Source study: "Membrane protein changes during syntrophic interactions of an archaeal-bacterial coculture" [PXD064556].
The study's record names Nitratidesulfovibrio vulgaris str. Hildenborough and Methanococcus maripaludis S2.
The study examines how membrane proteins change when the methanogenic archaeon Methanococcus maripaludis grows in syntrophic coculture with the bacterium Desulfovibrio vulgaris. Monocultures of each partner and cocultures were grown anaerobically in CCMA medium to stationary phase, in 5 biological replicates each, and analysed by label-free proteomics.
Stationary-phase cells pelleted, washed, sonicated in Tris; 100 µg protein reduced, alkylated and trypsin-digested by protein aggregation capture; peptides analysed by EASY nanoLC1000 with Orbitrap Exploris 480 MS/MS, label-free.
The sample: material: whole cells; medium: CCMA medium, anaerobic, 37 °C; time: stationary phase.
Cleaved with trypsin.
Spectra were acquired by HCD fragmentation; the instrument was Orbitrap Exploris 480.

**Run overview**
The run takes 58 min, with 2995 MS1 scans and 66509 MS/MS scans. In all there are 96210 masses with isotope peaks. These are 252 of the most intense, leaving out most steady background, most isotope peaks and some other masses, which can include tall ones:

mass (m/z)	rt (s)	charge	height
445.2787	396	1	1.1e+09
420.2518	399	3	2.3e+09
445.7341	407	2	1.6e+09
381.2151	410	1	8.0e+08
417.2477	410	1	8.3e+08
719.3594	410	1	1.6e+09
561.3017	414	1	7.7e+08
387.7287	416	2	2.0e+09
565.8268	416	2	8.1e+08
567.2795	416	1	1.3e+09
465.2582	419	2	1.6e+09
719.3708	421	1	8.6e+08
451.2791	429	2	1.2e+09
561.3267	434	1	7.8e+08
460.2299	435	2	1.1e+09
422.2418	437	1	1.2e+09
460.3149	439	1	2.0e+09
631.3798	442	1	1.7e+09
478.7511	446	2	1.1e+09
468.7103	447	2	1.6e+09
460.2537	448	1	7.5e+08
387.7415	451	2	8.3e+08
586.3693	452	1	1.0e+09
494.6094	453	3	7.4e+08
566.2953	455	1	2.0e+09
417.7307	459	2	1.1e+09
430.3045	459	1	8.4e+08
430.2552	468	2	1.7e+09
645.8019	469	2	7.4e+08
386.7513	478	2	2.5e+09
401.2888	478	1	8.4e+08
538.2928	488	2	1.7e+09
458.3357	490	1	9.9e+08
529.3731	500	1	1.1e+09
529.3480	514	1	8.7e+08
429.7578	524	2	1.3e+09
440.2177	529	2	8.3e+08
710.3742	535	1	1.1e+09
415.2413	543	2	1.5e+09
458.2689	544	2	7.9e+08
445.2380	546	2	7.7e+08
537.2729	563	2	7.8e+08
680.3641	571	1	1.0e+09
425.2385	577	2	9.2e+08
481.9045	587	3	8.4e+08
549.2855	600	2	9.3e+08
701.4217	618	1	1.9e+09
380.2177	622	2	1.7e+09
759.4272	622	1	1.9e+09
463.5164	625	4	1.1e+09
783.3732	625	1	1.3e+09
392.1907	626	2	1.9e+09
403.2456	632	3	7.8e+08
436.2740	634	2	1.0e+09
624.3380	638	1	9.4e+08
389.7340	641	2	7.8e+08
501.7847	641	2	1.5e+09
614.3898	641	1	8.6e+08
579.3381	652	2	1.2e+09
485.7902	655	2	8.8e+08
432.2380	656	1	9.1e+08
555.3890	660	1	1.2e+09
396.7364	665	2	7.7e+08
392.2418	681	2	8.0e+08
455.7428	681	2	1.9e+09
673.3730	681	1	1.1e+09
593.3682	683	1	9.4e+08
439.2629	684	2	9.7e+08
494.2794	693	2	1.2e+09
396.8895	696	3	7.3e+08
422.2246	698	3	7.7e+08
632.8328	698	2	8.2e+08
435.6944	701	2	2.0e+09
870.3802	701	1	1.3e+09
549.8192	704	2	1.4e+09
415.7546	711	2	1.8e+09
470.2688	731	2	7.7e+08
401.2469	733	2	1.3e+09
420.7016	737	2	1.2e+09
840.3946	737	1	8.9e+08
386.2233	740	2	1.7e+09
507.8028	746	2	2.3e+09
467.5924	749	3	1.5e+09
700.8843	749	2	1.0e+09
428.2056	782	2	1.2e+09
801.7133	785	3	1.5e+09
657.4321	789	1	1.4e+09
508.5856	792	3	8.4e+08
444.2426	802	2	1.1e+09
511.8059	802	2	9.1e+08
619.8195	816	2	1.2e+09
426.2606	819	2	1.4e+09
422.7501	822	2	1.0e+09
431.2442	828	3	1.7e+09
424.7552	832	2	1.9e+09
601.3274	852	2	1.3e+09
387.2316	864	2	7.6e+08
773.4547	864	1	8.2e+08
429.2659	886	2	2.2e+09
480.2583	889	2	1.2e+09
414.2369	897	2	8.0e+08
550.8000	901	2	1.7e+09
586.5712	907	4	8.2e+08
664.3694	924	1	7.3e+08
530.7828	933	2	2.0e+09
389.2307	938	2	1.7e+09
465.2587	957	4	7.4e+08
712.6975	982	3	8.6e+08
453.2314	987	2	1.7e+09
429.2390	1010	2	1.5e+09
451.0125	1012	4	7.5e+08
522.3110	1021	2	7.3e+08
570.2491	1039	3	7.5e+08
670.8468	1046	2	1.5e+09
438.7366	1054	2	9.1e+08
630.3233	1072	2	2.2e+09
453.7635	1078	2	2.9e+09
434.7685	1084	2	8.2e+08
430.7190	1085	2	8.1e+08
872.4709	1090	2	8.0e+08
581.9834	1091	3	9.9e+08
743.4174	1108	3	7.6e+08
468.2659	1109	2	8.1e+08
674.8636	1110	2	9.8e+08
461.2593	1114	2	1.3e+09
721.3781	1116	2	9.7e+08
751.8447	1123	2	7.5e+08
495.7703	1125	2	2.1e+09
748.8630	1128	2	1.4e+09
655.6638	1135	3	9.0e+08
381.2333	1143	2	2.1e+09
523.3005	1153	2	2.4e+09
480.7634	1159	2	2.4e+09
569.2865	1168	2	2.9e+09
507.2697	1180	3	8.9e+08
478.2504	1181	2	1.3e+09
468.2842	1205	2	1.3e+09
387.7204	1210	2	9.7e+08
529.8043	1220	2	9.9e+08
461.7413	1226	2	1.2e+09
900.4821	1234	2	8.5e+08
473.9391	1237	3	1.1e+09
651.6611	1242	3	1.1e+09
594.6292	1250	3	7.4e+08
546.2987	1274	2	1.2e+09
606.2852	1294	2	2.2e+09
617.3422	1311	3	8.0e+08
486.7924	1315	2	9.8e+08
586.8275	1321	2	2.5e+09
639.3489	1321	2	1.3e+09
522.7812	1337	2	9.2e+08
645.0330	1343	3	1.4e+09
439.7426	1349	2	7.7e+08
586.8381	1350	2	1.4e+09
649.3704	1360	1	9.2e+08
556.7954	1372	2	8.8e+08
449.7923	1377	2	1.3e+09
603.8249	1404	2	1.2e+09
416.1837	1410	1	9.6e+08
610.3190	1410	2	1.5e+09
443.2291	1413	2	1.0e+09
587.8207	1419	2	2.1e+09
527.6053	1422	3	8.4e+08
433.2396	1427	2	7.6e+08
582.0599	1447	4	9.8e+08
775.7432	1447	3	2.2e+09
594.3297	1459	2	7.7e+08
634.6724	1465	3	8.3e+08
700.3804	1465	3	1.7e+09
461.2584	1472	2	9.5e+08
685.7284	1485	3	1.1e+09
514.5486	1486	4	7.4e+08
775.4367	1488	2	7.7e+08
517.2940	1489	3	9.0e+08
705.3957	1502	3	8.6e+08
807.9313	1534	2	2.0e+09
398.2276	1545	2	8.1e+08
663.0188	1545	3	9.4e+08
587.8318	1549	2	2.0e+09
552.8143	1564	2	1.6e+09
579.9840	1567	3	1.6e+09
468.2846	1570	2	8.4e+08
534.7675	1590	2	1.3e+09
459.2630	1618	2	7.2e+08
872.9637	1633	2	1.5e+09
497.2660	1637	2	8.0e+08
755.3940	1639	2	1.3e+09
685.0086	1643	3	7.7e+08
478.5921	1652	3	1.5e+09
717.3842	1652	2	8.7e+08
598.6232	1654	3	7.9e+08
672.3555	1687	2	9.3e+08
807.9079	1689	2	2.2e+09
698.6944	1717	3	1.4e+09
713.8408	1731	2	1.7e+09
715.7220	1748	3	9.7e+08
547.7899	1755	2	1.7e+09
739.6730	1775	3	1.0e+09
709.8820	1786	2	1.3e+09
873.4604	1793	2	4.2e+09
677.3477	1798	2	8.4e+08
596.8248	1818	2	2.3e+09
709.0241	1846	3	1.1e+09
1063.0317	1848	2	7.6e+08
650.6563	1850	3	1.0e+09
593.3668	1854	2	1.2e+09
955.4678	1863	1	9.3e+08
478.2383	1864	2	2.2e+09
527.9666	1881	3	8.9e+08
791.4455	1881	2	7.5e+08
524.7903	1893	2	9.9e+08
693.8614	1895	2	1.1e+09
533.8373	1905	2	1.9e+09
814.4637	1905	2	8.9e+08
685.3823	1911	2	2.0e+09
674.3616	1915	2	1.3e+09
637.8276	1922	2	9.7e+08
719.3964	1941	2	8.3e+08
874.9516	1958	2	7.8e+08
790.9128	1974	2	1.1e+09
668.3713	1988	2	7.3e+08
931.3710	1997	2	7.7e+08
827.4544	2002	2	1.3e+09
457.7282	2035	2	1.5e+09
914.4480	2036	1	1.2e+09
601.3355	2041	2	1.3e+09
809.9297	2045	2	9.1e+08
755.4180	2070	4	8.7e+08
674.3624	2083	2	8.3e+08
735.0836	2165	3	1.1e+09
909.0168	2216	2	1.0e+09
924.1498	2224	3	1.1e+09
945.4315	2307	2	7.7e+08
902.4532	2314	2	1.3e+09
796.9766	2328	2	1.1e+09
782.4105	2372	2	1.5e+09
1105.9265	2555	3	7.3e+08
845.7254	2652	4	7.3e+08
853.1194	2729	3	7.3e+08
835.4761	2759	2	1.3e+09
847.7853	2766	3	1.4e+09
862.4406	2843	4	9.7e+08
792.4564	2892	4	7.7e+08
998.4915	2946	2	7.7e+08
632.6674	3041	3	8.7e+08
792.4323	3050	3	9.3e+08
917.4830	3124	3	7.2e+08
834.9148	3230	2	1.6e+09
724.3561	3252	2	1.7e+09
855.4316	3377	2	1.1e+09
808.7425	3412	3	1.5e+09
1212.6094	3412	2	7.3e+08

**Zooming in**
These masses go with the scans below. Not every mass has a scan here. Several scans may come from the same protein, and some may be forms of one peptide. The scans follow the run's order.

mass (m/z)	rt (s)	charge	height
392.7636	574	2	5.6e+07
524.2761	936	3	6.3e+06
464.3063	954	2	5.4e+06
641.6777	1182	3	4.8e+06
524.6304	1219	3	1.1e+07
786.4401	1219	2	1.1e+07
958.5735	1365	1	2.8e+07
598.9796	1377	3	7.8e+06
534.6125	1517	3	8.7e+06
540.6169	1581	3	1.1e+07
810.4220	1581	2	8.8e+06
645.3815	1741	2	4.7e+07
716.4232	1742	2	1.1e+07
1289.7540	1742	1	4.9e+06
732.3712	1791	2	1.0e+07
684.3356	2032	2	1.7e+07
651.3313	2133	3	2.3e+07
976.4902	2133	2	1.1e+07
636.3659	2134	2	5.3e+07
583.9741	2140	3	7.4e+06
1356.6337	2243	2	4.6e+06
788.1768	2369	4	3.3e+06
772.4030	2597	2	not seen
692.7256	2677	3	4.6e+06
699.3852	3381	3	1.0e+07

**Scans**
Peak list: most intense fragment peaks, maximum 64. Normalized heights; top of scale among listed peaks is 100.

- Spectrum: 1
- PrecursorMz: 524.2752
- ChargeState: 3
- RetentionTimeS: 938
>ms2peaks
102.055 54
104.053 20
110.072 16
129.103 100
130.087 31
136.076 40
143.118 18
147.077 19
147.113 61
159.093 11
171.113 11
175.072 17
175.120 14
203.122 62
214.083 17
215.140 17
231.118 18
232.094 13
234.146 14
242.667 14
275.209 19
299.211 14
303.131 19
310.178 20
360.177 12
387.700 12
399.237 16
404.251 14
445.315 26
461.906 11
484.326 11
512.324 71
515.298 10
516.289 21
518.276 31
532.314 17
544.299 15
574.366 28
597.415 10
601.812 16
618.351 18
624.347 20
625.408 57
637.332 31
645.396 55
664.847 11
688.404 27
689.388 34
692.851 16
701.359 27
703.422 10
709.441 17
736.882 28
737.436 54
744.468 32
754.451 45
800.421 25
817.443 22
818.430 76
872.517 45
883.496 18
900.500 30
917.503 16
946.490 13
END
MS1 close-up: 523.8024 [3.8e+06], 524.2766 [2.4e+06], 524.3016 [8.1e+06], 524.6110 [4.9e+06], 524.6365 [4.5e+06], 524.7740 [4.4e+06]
Hits:
#1 ELHKNDMEWLKK [0.90]
From: Phenylalanine--tRNA ligase alpha subunit (pheS, Q6LX56, Methanococcus maripaludis)
Peak annotations: 129.10 y1-H2O+, 147.11 y1+, 102.06 a1+, 518.28 precursor-H2O+++, 130.09 y1-NH3+, 574.37 y4+, 817.44 y6-NH3+, 104.05 imm(M), 275.21 y2+, 215.14 a2+, 110.07 imm(H), 360.18 b6-H2O++, 664.85 y10++, 159.09 imm(W), 703.42 y5+

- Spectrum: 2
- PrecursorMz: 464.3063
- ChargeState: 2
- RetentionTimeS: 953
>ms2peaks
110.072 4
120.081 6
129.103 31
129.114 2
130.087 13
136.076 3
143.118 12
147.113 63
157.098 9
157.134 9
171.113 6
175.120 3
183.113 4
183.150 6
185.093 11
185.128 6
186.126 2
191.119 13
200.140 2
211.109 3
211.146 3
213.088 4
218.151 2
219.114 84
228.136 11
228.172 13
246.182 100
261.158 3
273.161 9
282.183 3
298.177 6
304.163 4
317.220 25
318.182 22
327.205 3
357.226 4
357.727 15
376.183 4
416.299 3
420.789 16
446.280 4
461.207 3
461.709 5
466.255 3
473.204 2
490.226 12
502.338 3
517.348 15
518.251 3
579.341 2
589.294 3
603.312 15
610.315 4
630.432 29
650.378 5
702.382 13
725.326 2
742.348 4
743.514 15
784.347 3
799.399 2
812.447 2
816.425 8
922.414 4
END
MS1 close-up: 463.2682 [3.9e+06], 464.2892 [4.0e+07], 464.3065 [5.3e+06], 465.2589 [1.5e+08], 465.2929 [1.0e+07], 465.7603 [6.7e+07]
Hits:
#1 SPILTLRK [0.99]
From: 2-oxosuberate synthase, last step (aksF, Q6LYV7, Methanococcus maripaludis)
Peak annotations: 147.11 y1+, 129.10 y1-H2O+, 630.43 y5+, 420.79 y7++, 517.35 y4+, 743.51 y6+, 130.09 y1-NH3+, 185.09 b2+, 157.10 a2+, 298.18 b3+, 416.30 y3+, 129.11 imm(R)

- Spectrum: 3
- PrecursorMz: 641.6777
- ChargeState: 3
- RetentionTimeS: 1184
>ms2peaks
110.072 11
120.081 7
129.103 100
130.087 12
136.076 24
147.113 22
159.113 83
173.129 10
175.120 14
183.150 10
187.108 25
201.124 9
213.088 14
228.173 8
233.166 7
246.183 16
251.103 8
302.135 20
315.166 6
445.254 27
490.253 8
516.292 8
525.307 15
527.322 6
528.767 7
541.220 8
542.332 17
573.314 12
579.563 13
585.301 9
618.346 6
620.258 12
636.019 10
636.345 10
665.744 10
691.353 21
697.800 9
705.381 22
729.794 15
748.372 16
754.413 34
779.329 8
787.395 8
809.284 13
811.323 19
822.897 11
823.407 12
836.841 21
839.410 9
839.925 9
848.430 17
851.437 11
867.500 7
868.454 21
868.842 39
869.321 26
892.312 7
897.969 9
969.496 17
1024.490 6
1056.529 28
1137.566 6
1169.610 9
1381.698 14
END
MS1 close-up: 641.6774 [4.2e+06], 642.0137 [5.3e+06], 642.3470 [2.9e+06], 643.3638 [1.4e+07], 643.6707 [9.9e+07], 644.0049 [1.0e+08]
Hits:
#1 KVSINPDLSTYSKDEVK [0.99]
From: Phenylalanine--tRNA ligase alpha subunit (pheS, Q6LX56, Methanococcus maripaludis)
Peak annotations: 129.10 y1-H2O+, 754.41 b7+, 1056.53 y9+, 136.08 imm(Y), 147.11 y1+, 705.38 y6+, 691.35 y12++, 868.45 y7+, 969.50 y8+, 542.33 b5+, 848.43 y15++, 246.18 y2+, 748.37 y13++, 525.31 b5-NH3+, 1381.70 y12+, 130.09 y1-NH3+, 1169.61 y10+, 897.97 y16++, 839.93 y15-NH3++, 490.25 y4+, 228.17 b2+, 867.50 b8+, 528.77 y9++, 618.35 y5+, 315.17 internal-SIN

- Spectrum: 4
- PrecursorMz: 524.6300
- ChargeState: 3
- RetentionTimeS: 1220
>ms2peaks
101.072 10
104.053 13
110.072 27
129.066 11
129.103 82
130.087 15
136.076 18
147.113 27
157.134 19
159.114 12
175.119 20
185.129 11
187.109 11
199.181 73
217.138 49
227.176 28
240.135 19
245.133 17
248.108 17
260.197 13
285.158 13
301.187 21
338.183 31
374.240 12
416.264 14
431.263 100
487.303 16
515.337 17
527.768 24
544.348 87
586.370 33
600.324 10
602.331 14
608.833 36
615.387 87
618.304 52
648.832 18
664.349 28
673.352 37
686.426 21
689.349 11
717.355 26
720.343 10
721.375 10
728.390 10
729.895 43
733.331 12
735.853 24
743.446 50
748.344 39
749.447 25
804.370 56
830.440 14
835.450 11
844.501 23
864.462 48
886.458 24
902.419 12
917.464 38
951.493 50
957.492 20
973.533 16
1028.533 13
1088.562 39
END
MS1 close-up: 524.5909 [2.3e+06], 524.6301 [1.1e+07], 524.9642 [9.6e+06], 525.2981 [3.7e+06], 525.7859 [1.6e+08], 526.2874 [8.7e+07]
Hits:
#1 ILEKDETGAALGNLK [0.99]
From: Phenylalanine--tRNA ligase alpha subunit (pheS, Q6LX56, Methanococcus maripaludis)
Peak annotations: 431.26 y4+, 615.39 y6+, 544.35 y5+, 129.10 y1-H2O+, 199.18 a2+, 743.45 y8+, 729.90 y14++, 1088.56 y11+, 673.35 y13++, 608.83 y12++, 227.18 b2+, 664.35 y13-H2O++, 147.11 y1+, 886.46 b8+, 844.50 y9+, 686.43 y7+, 957.49 b9+, 157.13 internal-AL-CO, 973.53 y10+, 130.09 y1-NH3+, 260.20 y2+, 1028.53 b10+, 285.16 internal-LGN, 374.24 y3+, 129.07 internal-GA, 185.13 internal-AL, 600.32 y12-NH3++, 728.39 b6+, 101.07 internal-GA-CO, 721.38 y14-NH3++

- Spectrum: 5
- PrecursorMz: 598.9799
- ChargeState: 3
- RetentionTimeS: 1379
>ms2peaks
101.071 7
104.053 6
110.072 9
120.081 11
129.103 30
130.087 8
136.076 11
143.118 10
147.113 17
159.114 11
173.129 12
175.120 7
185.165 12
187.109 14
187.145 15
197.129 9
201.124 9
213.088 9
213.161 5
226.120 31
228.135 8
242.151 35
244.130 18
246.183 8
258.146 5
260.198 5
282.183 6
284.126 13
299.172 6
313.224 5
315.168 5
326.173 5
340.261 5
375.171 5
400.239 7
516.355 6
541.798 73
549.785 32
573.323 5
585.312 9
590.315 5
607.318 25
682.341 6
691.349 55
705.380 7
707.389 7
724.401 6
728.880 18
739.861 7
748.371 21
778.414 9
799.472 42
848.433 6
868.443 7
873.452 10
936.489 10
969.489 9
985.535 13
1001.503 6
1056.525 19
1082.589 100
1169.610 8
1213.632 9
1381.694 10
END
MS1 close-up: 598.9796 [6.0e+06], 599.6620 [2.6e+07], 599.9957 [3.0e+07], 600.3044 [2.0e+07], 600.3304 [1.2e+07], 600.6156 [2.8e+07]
Against scan 3, this peptide measures about 128.09 Da lighter. Recurring here: that scan's y7+, y8+, y9+, y10+, y12+, y12++, y13++ and y15++.
Hits:
#1 VSINPDLSTYSKDEVK [0.99]
From: Phenylalanine--tRNA ligase alpha subunit (pheS, Q6LX56, Methanococcus maripaludis)
Peak annotations: 691.35 y12++, 129.10 y1-H2O+, 748.37 y13++, 1056.53 y9+, 147.11 y1+, 187.11 b2+, 159.11 a2+, 136.08 imm(Y), 1381.69 y12+, 969.49 y8+, 585.31 y10++, 130.09 y1-NH3+, 1169.61 y10+, 246.18 y2+, 739.86 y13-NH3++, 705.38 y6+, 868.44 y7+, 848.43 y15++, 282.18 b3-H2O+, 682.34 y12-H2O++, 315.17 internal-SIN, 326.17 internal-PDL

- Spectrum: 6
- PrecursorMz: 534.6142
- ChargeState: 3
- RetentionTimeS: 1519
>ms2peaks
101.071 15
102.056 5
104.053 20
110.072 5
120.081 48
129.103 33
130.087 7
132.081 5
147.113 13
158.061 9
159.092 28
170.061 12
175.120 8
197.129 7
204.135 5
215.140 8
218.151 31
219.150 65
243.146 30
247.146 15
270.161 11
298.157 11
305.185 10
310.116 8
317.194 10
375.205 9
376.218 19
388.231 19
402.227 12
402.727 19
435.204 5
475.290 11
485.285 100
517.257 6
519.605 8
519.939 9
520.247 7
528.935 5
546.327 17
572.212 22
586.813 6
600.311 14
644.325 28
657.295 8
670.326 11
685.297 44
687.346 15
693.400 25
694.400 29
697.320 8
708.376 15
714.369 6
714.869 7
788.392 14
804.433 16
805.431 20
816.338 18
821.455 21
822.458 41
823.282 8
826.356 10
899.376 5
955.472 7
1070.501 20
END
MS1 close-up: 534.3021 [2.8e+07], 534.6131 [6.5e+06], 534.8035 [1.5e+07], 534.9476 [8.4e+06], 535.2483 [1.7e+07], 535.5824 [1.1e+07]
Hits:
#1 WKDYFIRPYDAK [0.99]
From: Phenylalanine--tRNA ligase alpha subunit (pheS, Q6LX56, Methanococcus maripaludis)
Peak annotations: 120.08 imm(F), 129.10 y1-H2O+, 218.15 y2+, 159.09 imm(W), 644.33 y10++, 708.38 y11++, 147.11 y1+, 298.16 b2-NH3+, 375.21 y6++, 130.09 y1-NH3+, 586.81 y9++, 528.94 precursor-NH3+++
Further peaks fit a co-eluting peptide: DGHFDLMTSDPAAAR (3+), giving 175.12 y1+, 310.12 b3+, 317.19 y3+, 388.23 y4+, 485.29 y5+, 572.21 b5+, 600.31 y6+, 685.30 b6+, 687.35 y7+, 788.39 y8+, 816.34 b7+

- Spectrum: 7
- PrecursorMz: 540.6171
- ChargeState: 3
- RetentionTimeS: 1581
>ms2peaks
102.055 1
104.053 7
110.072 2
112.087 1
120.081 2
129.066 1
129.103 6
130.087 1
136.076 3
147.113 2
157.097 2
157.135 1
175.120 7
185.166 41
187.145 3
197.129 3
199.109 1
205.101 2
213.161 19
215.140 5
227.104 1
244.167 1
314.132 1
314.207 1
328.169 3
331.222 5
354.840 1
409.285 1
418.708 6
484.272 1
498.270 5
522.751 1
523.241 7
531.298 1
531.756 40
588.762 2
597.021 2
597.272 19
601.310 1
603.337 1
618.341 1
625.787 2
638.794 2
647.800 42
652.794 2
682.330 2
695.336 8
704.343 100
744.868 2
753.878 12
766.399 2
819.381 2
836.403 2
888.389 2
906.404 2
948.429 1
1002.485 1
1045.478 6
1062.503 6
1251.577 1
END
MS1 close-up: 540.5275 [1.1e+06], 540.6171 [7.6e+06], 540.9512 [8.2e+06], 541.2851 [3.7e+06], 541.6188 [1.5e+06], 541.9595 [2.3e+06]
Hits:
#1 LVLTMPESMSAERR [0.99]
From: Cysteine synthase (cysK, Q72EB5, Nitratidesulfovibrio vulgaris)
Peak annotations: 704.34 y12++, 647.80 y11++, 185.17 a2+, 531.76 y9++, 213.16 b2+, 597.27 y10++, 753.88 y13++, 695.34 y12-H2O++, 523.24 y9-NH3++, 104.05 imm(M), 175.12 y1+, 1062.50 y9+, 1045.48 y9-NH3+, 418.71 y7++, 331.22 y2+, 215.14 internal-LT, 197.13 internal-LT-H2O, 187.15 internal-LT-CO, 819.38 y7-NH3+, 588.76 y10-NH3++, 836.40 y7+, 638.79 y11-H2O++, 744.87 y13-H2O++, 618.34 y5+, 102.06 imm(E), 531.30 y4+, 112.09 imm(R-NH3), 601.31 y5-NH3+, 227.10 internal-PE, 948.43 y8-NH3+, 199.11 internal-PE-CO, 522.75 y9-H2O++, 314.21 internal-VLT, 409.29 b4-H2O+

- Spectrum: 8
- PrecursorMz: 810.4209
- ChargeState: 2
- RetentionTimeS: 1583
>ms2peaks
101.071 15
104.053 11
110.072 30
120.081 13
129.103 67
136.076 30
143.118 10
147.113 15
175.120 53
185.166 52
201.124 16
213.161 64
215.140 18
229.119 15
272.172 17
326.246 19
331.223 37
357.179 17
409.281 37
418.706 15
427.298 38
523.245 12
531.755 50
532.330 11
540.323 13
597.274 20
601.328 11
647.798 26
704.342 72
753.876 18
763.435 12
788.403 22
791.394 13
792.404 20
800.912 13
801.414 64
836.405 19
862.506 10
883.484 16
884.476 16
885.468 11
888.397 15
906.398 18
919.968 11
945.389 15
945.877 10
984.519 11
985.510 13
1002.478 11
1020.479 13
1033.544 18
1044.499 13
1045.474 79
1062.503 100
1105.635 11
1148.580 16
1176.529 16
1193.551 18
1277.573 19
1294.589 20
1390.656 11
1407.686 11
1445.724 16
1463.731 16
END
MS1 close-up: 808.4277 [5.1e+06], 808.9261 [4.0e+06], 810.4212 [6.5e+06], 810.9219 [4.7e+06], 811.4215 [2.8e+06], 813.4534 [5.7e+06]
The same neutral mass as scan 7, in a different charge state and at about the same time. Recurring here: that scan's y7+, y7++, y9+, y9++, y10++, y11++, y12++ and y13++.
Hits:
#1 LVLTMPESMSAERR [0.99]
From: Cysteine synthase (cysK, Q72EB5, Nitratidesulfovibrio vulgaris)
Peak annotations: 1062.50 y9+, 1045.47 y9-NH3+, 704.34 y12++, 801.41 precursor-H2O++, 213.16 b2+, 175.12 y1+, 185.17 a2+, 531.76 y9++, 427.30 b4+, 409.28 b4-H2O+, 331.22 y2+, 647.80 y11++, 597.27 y10++, 1294.59 y11+, 836.41 y7+, 1277.57 y11-NH3+, 326.25 b3+, 215.14 internal-LT, 753.88 y13++, 1193.55 y10+, 1176.53 y10-NH3+, 1445.72 b13+, 418.71 y7++, 540.32 b5-H2O+, 1044.50 y9-H2O+, 523.25 y9-NH3++, 1390.66 y12-NH3+, 104.05 imm(M), 1407.69 y12+

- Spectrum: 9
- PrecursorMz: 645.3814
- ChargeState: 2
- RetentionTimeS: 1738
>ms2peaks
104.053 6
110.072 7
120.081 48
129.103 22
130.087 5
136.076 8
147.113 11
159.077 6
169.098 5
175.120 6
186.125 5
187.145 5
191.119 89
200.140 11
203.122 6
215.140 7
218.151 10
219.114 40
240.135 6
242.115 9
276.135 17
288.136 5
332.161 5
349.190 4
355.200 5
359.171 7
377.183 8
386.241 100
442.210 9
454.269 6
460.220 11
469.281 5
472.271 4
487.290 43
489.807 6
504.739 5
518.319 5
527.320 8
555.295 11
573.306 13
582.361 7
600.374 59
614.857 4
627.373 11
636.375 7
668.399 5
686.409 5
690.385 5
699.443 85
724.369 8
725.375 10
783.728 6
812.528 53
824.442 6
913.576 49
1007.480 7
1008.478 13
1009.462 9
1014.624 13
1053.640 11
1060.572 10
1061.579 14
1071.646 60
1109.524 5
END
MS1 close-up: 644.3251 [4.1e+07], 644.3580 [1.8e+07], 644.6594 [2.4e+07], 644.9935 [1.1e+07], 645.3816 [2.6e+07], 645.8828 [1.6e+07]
Hits:
#1 AFGTTLVLTPAAK [0.99]
From: Cysteine synthase (cysK, Q72EB5, Nitratidesulfovibrio vulgaris)
Peak annotations: 386.24 y4+, 191.12 a2+, 699.44 y7+, 1071.65 y11+, 600.37 y6+, 812.53 y8+, 913.58 y9+, 120.08 imm(F), 487.29 y5+, 219.11 b2+, 129.10 y1-H2O+, 276.14 b3+, 1014.62 y10+, 573.31 b6-H2O+, 200.14 y2-H2O+, 460.22 b5-H2O+, 1053.64 y11-H2O+, 147.11 y1+, 218.15 y2+, 527.32 y11-H2O++, 377.18 b4+, 582.36 y6-H2O+, 359.17 b4-H2O+, 215.14 internal-TL, 636.38 precursor-H2O++, 240.14 internal-PAA, 159.08 internal-GT, 690.39 b7+, 469.28 y5-H2O+, 130.09 y1-NH3+, 187.15 internal-TL-CO, 169.10 internal-PA, 349.19 a4+

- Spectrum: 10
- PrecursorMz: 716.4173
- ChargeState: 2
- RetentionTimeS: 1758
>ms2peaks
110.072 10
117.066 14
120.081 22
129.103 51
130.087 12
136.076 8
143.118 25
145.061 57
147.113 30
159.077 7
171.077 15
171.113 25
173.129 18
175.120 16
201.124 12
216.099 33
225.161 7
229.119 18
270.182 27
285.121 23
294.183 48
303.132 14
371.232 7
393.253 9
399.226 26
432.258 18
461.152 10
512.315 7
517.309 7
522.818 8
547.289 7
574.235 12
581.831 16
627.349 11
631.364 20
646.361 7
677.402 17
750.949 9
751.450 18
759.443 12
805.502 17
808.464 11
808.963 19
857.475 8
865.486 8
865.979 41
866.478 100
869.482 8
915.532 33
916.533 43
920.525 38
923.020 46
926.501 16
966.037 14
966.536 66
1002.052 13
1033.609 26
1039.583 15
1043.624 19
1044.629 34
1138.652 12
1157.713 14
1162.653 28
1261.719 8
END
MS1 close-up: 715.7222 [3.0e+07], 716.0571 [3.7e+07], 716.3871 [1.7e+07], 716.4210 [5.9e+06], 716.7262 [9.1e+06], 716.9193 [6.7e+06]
Hits:
#1 GLVEIDKGNIVFK [0.99]
From: Phenylalanine--tRNA ligase alpha subunit (pheS, Q6LX56, Methanococcus maripaludis)
Peak annotations: 129.10 y1-H2O+, 294.18 y2+, 920.53 y8+, 147.11 y1+, 1162.65 y10+, 270.18 b3+, 1033.61 y9+, 399.23 b4+, 171.11 b2+, 143.12 a2+, 120.08 imm(F), 631.36 y11++, 677.40 y6+, 805.50 y7+, 926.50 b9+, 581.83 y10++, 1039.58 b10+, 130.09 y1-NH3+, 1138.65 b11+, 393.25 y3+, 1261.72 y11+, 371.23 a4+, 512.32 b5+, 517.31 y9++
Further peaks fit a co-eluting peptide: SGASIDDTELIKGVLVDKER (3+), giving 145.06 b2+, 175.12 y1+, 216.10 b3+, 303.13 b4+, 432.26 y3+, 547.29 y4+, 759.44 y6+, 915.53 y8+, 1043.62 y9+

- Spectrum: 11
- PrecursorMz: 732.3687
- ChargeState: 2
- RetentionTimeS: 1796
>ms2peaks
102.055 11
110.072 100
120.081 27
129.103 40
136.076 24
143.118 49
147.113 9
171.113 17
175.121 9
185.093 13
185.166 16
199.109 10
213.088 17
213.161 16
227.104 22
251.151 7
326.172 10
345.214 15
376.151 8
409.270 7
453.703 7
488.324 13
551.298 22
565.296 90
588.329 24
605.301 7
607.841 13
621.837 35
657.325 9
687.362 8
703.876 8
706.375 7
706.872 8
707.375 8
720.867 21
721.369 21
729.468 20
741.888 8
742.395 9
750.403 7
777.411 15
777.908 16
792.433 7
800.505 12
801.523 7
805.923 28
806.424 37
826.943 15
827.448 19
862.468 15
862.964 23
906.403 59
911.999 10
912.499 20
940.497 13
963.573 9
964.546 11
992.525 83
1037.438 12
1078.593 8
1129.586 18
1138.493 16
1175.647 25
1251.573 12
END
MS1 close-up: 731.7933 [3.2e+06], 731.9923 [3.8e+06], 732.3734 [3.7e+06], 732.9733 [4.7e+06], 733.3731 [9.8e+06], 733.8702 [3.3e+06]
Relative to scan 8, the neutral mass is about 156.10 Da lighter. Recurring here: that scan's b2+ and y1+. Shifted by that mass, divided by the ion's charge: scan 8's y9+ to 906.40 (y8+ here), y9++ to 453.70 (y8++ here), y10+ to 1037.44 (y9+ here), y11+ to 1138.49 (y10+ here), y12+ to 1251.57 (y11+ here).
Hits:
#1 LVLTMPESMSAER [0.90]
From: Cysteine synthase (cysK, Q72EB5, Nitratidesulfovibrio vulgaris)
Peak annotations: 906.40 y8+, 1138.49 y10+, 213.16 b2+, 185.17 a2+, 1251.57 y11+, 1037.44 y9+, 102.06 imm(E), 175.12 y1+, 453.70 y8++

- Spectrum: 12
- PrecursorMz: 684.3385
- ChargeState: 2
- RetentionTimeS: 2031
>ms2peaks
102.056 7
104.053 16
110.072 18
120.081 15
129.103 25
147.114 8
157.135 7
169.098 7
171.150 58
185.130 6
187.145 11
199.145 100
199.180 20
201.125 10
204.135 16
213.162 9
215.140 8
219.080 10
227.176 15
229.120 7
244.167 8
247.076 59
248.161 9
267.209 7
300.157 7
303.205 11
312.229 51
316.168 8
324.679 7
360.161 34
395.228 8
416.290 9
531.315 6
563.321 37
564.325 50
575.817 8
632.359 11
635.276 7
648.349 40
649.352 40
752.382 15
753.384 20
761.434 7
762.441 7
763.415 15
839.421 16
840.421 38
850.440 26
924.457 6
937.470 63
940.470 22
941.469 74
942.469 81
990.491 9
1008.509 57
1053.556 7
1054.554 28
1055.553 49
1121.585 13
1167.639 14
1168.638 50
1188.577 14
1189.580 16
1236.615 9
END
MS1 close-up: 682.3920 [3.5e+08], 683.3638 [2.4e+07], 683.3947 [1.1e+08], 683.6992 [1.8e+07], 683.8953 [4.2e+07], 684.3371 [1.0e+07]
Hits:
#1 MDIASSMTDLVGK [0.99]
From: Cysteine synthase (cysK, Q72EB5, Nitratidesulfovibrio vulgaris)
Peak annotations: 937.47 y9+, 247.08 b2+, 1008.51 y10+, 360.16 b3+, 850.44 y8+, 129.10 y1-H2O+, 204.14 y2+, 104.05 imm(M), 763.42 y7+, 1121.59 y11+, 632.36 y6+, 303.21 y3+, 219.08 a2+, 1236.62 y12+, 416.29 y4+, 990.49 y10-H2O+, 147.11 y1+, 300.16 internal-DIA, 531.32 y5+

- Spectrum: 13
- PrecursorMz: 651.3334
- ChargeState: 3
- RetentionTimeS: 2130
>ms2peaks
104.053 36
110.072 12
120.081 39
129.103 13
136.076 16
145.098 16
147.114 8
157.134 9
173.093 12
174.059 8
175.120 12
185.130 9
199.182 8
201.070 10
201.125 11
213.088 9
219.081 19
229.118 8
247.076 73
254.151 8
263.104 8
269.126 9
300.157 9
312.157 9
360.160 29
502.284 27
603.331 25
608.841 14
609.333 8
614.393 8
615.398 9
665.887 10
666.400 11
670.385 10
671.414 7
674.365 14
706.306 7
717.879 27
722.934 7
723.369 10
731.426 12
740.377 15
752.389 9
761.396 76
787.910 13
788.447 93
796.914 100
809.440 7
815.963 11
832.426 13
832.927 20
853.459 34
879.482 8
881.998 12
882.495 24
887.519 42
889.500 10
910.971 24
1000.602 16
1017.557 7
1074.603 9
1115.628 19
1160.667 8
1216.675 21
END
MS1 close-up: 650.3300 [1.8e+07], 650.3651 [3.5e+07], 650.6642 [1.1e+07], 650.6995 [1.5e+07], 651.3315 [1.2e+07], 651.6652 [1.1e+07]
Against scan 12, the neutral mass is about 584.32 Da heavier. Shared peaks include scan 12's b2+ and b3+. Shifted by that mass: that scan's y1+ to 731.43 (y6+ here), y2+ to 788.45 (y7+ here), y3+ to 887.52 (y8+ here), y4+ to 1000.60 (y9+ here), y5+ to 1115.63 (y10+ here).
Hits:
#1 MDIASSMTDLVGKTPMVR [0.99]
From: Cysteine synthase (cysK, Q72EB5, Nitratidesulfovibrio vulgaris)
Peak annotations: 796.91 y15++, 788.45 y7+, 761.40 y14++, 247.08 b2+, 887.52 y8+, 104.05 imm(M), 853.46 y16++, 360.16 b3+, 502.28 y4+, 717.88 y13++, 603.33 y5+, 910.97 y17++, 1216.68 y11+, 1115.63 y10+, 219.08 a2+, 1000.60 y9+, 608.84 y11++, 674.37 y12++, 787.91 y15-H2O++, 175.12 y1+, 731.43 y6+, 201.13 internal-DI-CO, 157.13 internal-IA-CO, 185.13 internal-IA, 752.39 y14-H2O++, 300.16 internal-DIA, 229.12 internal-DI

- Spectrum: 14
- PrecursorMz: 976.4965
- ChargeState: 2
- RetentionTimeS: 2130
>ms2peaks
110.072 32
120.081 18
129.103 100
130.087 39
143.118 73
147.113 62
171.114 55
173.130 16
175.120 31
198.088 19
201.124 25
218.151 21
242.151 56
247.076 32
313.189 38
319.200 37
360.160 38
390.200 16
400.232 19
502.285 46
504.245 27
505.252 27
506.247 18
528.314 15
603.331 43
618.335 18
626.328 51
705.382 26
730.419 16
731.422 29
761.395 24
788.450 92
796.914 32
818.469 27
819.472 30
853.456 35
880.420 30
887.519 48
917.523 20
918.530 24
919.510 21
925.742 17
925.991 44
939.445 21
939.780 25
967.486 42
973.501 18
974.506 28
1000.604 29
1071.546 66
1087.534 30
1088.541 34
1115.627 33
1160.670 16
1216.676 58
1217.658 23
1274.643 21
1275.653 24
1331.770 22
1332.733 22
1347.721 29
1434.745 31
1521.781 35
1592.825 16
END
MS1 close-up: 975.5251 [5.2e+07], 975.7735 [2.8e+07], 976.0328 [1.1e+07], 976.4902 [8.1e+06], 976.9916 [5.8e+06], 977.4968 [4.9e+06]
The same neutral mass as scan 13, in a different charge state and at about the same time. The peaks in common include that scan's y7+, y8+, y9+, y10+, y11+, y14++, y15++ and y16++.
Hits:
#1 MDIASSMTDLVGKTPMVR [0.99]
From: Cysteine synthase (cysK, Q72EB5, Nitratidesulfovibrio vulgaris)
Peak annotations: 788.45 y7+, 1216.68 y11+, 887.52 y8+, 502.29 y4+, 603.33 y5+, 967.49 precursor-H2O++, 360.16 b3+, 1521.78 y14+, 853.46 y16++, 1115.63 y10+, 796.91 y15++, 247.08 b2+, 1434.75 y13+, 175.12 y1+, 880.42 b17-H2O++, 731.42 y6+, 1347.72 y12+, 1000.60 y9+, 761.40 y14++, 1592.83 y15+

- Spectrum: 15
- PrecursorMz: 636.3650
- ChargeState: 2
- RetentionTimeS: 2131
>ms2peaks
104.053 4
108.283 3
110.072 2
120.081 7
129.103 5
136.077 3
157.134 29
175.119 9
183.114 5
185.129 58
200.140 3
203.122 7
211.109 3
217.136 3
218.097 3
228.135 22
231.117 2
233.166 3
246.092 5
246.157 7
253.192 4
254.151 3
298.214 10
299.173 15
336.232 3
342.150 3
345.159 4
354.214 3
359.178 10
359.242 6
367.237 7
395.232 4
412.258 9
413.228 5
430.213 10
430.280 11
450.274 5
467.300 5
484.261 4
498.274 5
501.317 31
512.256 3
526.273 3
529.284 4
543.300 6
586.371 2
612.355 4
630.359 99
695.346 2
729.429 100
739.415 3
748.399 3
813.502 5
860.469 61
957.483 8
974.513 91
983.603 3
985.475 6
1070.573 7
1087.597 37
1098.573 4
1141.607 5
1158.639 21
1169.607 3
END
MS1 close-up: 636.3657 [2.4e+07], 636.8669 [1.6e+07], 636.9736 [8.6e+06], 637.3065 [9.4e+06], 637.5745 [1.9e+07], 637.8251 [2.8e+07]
Hits:
#1 IALNMVEAAIAR [0.99]
From: Cysteine synthase (cysK, Q72EB5, Nitratidesulfovibrio vulgaris)
Peak annotations: 729.43 y7+, 630.36 y6+, 974.51 y9+, 860.47 y8+, 185.13 b2+, 1087.60 y10+, 501.32 y5+, 157.13 a2+, 228.14 internal-LN, 1158.64 y11+, 299.17 internal-ALN, 430.28 y4+, 359.18 internal-LNM, 298.21 b3+, 430.21 internal-ALNM, 412.26 b4+, 175.12 y1+, 957.48 y9-NH3+, 1070.57 y10-NH3+, 203.12 internal-MV-CO, 246.16 y2+, 359.24 y3+, 543.30 b5+, 1141.61 y11-NH3+, 246.09 internal-NM, 612.36 y6-H2O+, 345.16 internal-NMV, 395.23 b4-NH3+, 104.05 imm(M), 200.14 internal-LN-CO, 526.27 b5-NH3+, 218.10 internal-NM-CO, 231.12 internal-MV

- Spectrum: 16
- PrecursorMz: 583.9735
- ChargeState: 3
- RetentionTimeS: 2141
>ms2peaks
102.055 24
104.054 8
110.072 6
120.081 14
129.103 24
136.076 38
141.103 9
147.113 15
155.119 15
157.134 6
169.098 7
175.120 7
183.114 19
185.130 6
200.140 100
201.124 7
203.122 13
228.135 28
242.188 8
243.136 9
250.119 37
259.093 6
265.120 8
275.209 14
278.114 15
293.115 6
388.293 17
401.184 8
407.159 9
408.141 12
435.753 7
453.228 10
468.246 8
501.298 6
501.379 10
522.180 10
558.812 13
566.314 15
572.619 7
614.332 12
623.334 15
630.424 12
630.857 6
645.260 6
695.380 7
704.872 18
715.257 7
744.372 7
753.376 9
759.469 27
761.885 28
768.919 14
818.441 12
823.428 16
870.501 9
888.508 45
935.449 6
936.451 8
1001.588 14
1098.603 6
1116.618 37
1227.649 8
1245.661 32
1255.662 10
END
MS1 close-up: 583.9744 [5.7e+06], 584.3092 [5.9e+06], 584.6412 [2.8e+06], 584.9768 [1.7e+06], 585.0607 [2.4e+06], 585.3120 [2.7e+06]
Hits:
#1 NLNYEDIEEEILKK [0.99]
From: Phenylalanine--tRNA ligase alpha subunit (pheS, Q6LX56, Methanococcus maripaludis)
Peak annotations: 200.14 a2+, 888.51 y7+, 136.08 imm(Y), 250.12 internal-NY-CO, 1116.62 y9+, 1245.66 y10+, 761.89 y12++, 228.14 b2+, 759.47 y6+, 102.06 imm(E), 129.10 y1-H2O+, 704.87 y11++, 388.29 y3+, 278.11 internal-NY, 623.33 y10++, 147.11 y1+, 275.21 y2+, 1001.59 y8+, 558.81 y9++, 818.44 y13++, 408.14 internal-YED, 614.33 y10-H2O++, 630.42 y5+, 501.38 y4+, 407.16 internal-NYE, 243.14 internal-IE, 870.50 y7-H2O+, 753.38 y12-NH3++, 242.19 internal-LK, 1227.65 y10-H2O+, 265.12 internal-YE-CO, 435.75 y7-H2O++, 293.12 internal-YE, 501.30 y8++, 259.09 internal-EE, 1098.60 y9-H2O+

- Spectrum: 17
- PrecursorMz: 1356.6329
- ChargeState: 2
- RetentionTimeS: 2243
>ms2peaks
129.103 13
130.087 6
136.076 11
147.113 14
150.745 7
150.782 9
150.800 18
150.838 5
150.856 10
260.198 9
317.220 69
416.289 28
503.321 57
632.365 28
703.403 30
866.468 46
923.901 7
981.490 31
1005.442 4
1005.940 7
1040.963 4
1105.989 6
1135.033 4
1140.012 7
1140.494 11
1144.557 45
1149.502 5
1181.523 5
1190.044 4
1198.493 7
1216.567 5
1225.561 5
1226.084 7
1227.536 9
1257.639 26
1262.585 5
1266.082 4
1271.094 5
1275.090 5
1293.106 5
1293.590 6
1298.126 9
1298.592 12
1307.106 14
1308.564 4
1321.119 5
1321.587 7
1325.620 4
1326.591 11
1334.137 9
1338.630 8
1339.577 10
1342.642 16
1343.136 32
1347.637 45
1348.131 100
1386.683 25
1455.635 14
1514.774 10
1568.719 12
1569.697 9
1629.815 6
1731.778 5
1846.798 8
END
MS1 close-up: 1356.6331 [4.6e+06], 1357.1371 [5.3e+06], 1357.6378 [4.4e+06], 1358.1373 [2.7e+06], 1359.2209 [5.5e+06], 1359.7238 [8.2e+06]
Hits: none found

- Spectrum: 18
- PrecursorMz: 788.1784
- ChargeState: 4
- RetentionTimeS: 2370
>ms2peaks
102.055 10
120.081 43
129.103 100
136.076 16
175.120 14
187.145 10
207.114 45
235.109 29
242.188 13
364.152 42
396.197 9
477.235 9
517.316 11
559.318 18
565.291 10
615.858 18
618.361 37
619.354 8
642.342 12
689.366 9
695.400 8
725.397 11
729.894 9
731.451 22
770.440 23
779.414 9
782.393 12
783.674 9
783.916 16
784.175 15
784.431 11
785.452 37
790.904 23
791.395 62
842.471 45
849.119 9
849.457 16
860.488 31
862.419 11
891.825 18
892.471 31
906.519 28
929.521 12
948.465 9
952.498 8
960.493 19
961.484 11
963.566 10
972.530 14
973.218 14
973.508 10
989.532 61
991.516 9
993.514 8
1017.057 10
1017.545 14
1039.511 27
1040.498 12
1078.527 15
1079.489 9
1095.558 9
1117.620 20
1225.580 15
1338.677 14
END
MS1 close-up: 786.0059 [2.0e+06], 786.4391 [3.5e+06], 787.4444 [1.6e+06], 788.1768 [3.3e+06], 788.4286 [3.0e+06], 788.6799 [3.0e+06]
Hits:
#1 SFEIKDAGTEFIKNPIEIKEEITQLTR [0.99]
From: Phenylalanine--tRNA ligase alpha subunit (pheS, Q6LX56, Methanococcus maripaludis)
Peak annotations: 791.40 b7+, 989.53 y8+, 207.11 a2+, 842.47 y14++, 120.08 imm(F), 364.15 b3+, 618.36 y5+, 785.45 y13++, 860.49 y7+, 235.11 b2+, 906.52 y15++, 790.90 b14++, 731.45 y6+, 1117.62 y9+, 960.49 b17++, 615.86 y10++, 891.83 y23+++, 559.32 y9++, 783.92 precursor-NH3++++, 849.46 y22+++ isotope, 1225.58 b11+, 175.12 y1+, 972.53 y25+++, 1338.68 b12+, 242.19 internal-IK, 782.39 b14-NH3++, 929.52 y24+++, 517.32 y4+, 102.06 imm(E), 477.24 b4+, 849.12 y22+++, 783.67 precursor-H2O++++, 396.20 b7++

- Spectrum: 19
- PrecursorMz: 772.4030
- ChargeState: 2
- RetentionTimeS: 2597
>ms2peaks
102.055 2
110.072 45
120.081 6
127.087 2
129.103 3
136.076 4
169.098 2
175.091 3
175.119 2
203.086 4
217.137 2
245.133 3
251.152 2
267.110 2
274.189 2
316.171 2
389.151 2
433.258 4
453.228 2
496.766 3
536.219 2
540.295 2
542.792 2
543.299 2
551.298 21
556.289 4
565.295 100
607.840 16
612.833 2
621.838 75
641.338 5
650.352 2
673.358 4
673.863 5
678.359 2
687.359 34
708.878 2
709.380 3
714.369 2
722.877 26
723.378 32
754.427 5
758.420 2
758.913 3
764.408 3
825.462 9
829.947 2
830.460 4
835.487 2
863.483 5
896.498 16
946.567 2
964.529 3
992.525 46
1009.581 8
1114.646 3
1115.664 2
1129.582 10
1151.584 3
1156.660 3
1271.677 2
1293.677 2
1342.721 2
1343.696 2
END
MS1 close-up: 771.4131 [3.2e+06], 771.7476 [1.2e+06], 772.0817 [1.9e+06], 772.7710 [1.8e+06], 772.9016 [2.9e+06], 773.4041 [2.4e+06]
Hits: no peptide assigned

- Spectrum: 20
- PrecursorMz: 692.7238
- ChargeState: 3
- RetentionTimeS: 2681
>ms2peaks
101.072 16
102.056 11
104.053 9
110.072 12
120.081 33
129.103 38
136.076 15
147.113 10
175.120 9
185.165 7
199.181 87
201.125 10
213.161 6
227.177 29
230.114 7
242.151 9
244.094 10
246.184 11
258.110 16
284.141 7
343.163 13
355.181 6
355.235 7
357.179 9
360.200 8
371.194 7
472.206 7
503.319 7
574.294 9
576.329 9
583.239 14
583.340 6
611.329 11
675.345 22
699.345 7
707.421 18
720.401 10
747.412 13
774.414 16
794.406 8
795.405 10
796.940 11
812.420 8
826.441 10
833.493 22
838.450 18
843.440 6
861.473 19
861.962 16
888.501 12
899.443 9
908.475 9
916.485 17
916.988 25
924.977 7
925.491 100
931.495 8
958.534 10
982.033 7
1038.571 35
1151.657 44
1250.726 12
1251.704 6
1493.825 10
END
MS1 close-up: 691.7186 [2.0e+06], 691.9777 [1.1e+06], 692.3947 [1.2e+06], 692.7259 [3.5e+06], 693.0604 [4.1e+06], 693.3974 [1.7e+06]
Hits:
#1 IIQEVNEVLISMGFKEVK [0.99]
From: Phenylalanine--tRNA ligase alpha subunit (pheS, Q6LX56, Methanococcus maripaludis)
Peak annotations: 925.49 b8+, 199.18 a2+, 1151.66 b10+, 129.10 y1-H2O+, 1038.57 b9+, 120.08 imm(F), 227.18 b2+, 916.99 y16-NH3++, 861.47 y15++, 707.42 y6+, 838.45 y7+, 916.49 y16-H2O++, 258.11 internal-QE, 101.07 imm(Q), 343.16 internal-EVN, 747.41 y13++, 1250.73 y11+, 102.06 imm(E), 246.18 y2+, 796.94 y14++, 201.13 internal-IS, 244.09 internal-NE, 147.11 y1+, 1493.83 y13+, 826.44 b7+, 242.15 internal-IQ, 357.18 internal-QEV, 576.33 y10++, 104.05 imm(M), 908.48 b8-NH3+, 185.17 internal-VL-CO, 982.03 y17++, 355.24 b3+, 503.32 y4+, 472.21 internal-EVNE, 230.11 internal-QE-CO, 371.19 internal-IQE, 213.16 internal-VL, 583.34 b5+

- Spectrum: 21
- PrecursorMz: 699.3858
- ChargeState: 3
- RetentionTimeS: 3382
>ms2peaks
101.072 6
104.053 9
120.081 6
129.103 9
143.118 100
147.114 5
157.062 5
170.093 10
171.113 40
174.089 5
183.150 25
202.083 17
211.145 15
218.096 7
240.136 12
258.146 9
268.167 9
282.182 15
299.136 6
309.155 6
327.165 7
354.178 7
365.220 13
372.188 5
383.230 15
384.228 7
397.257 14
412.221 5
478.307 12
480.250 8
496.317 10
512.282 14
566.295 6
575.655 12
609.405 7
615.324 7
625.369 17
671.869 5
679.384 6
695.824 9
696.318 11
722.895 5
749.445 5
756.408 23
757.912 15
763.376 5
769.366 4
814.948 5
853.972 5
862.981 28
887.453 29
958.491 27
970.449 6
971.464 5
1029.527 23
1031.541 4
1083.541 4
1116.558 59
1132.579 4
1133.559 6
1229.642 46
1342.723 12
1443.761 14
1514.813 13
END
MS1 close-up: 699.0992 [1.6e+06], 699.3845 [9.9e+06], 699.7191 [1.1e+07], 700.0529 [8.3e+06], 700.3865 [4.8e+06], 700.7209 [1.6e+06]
Hits:
#1 GISNPIATILSAAMMLDHLK [0.99]
From: 2-oxosuberate synthase, last step (aksF, Q6LYV7, Methanococcus maripaludis)
Peak annotations: 143.12 a2+, 1116.56 y10+, 1229.64 y11+, 171.11 b2+, 887.45 y7+, 862.98 y16++, 958.49 y8+, 183.15 internal-PI-CO, 756.41 y6+, 1029.53 y9+, 625.37 y5+, 202.08 internal-SN, 383.23 internal-PIAT, 282.18 internal-PIA, 211.15 internal-PI, 757.91 y14++, 397.26 y3+, 1443.76 y13+, 512.28 y4+, 1514.81 y14+, 240.14 b3-H2O+, 1342.72 y12+, 496.32 internal-PIATI, 104.05 imm(M), 258.15 b3+, 129.10 y1-H2O+, 354.18 b4-H2O+, 615.32 y11++, 299.14 internal-SNP, 174.09 internal-SN-CO, 853.97 y16-H2O++, 412.22 internal-ISNP, 671.87 y12++, 147.11 y1+, 372.19 b4+

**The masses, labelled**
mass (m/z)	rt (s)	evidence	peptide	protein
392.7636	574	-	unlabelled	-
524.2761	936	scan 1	ELHKNDMEWLKK	pheS
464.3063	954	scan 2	SPILTLRK	aksF
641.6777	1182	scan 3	KVSINPDLSTYSKDEVK	pheS
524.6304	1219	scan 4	ILEKDETGAALGNLK	pheS
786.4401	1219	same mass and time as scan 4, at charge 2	ILEKDETGAALGNLK	pheS
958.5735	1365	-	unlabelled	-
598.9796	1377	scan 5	VSINPDLSTYSKDEVK	pheS
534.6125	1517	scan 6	WKDYFIRPYDAK	pheS
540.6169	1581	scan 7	LVLTMPESMSAERR	cysK
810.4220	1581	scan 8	LVLTMPESMSAERR	cysK
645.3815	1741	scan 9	AFGTTLVLTPAAK	cysK
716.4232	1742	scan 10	GLVEIDKGNIVFK	pheS
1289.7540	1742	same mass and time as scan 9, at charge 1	AFGTTLVLTPAAK	cysK
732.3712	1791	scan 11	LVLTMPESMSAER	cysK
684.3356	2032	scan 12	MDIASSMTDLVGK	cysK
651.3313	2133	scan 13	MDIASSMTDLVGKTPMVR	cysK
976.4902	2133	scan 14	MDIASSMTDLVGKTPMVR	cysK
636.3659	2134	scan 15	IALNMVEAAIAR	cysK
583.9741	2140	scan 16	NLNYEDIEEEILKK	pheS
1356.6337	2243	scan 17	unlabelled	-
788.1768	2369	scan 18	SFEIKDAGTEFIKNPIEIKEEITQLTR	pheS
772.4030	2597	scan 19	unlabelled	-
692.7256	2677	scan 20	IIQEVNEVLISMGFKEVK	pheS
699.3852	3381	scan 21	GISNPIATILSAAMMLDHLK	aksF

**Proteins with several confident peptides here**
- Scans 1, 3, 4, 5, 6, 10, 16, 18 and 20: 9 peptides of Phenylalanine--tRNA ligase alpha subunit (pheS, Q6LX56, Methanococcus maripaludis). These scans cover residues 98-112, 115-157, 177-203, 211-222, 239-256 and 484-495 of its 500 residues.
- Scans 2 and 21: 2 peptides of 2-oxosuberate synthase, last step (aksF, Q6LYV7, Methanococcus maripaludis). These scans cover residues 86-93 and 272-291 of its 339 residues.
- Scans 7, 8, 9, 11, 12, 13, 14 and 15: 6 peptides of Cysteine synthase (cysK, Q72EB5, Nitratidesulfovibrio vulgaris). These scans cover residues 1-18, 47-58, 90-103 and 108-120 of its 308 residues.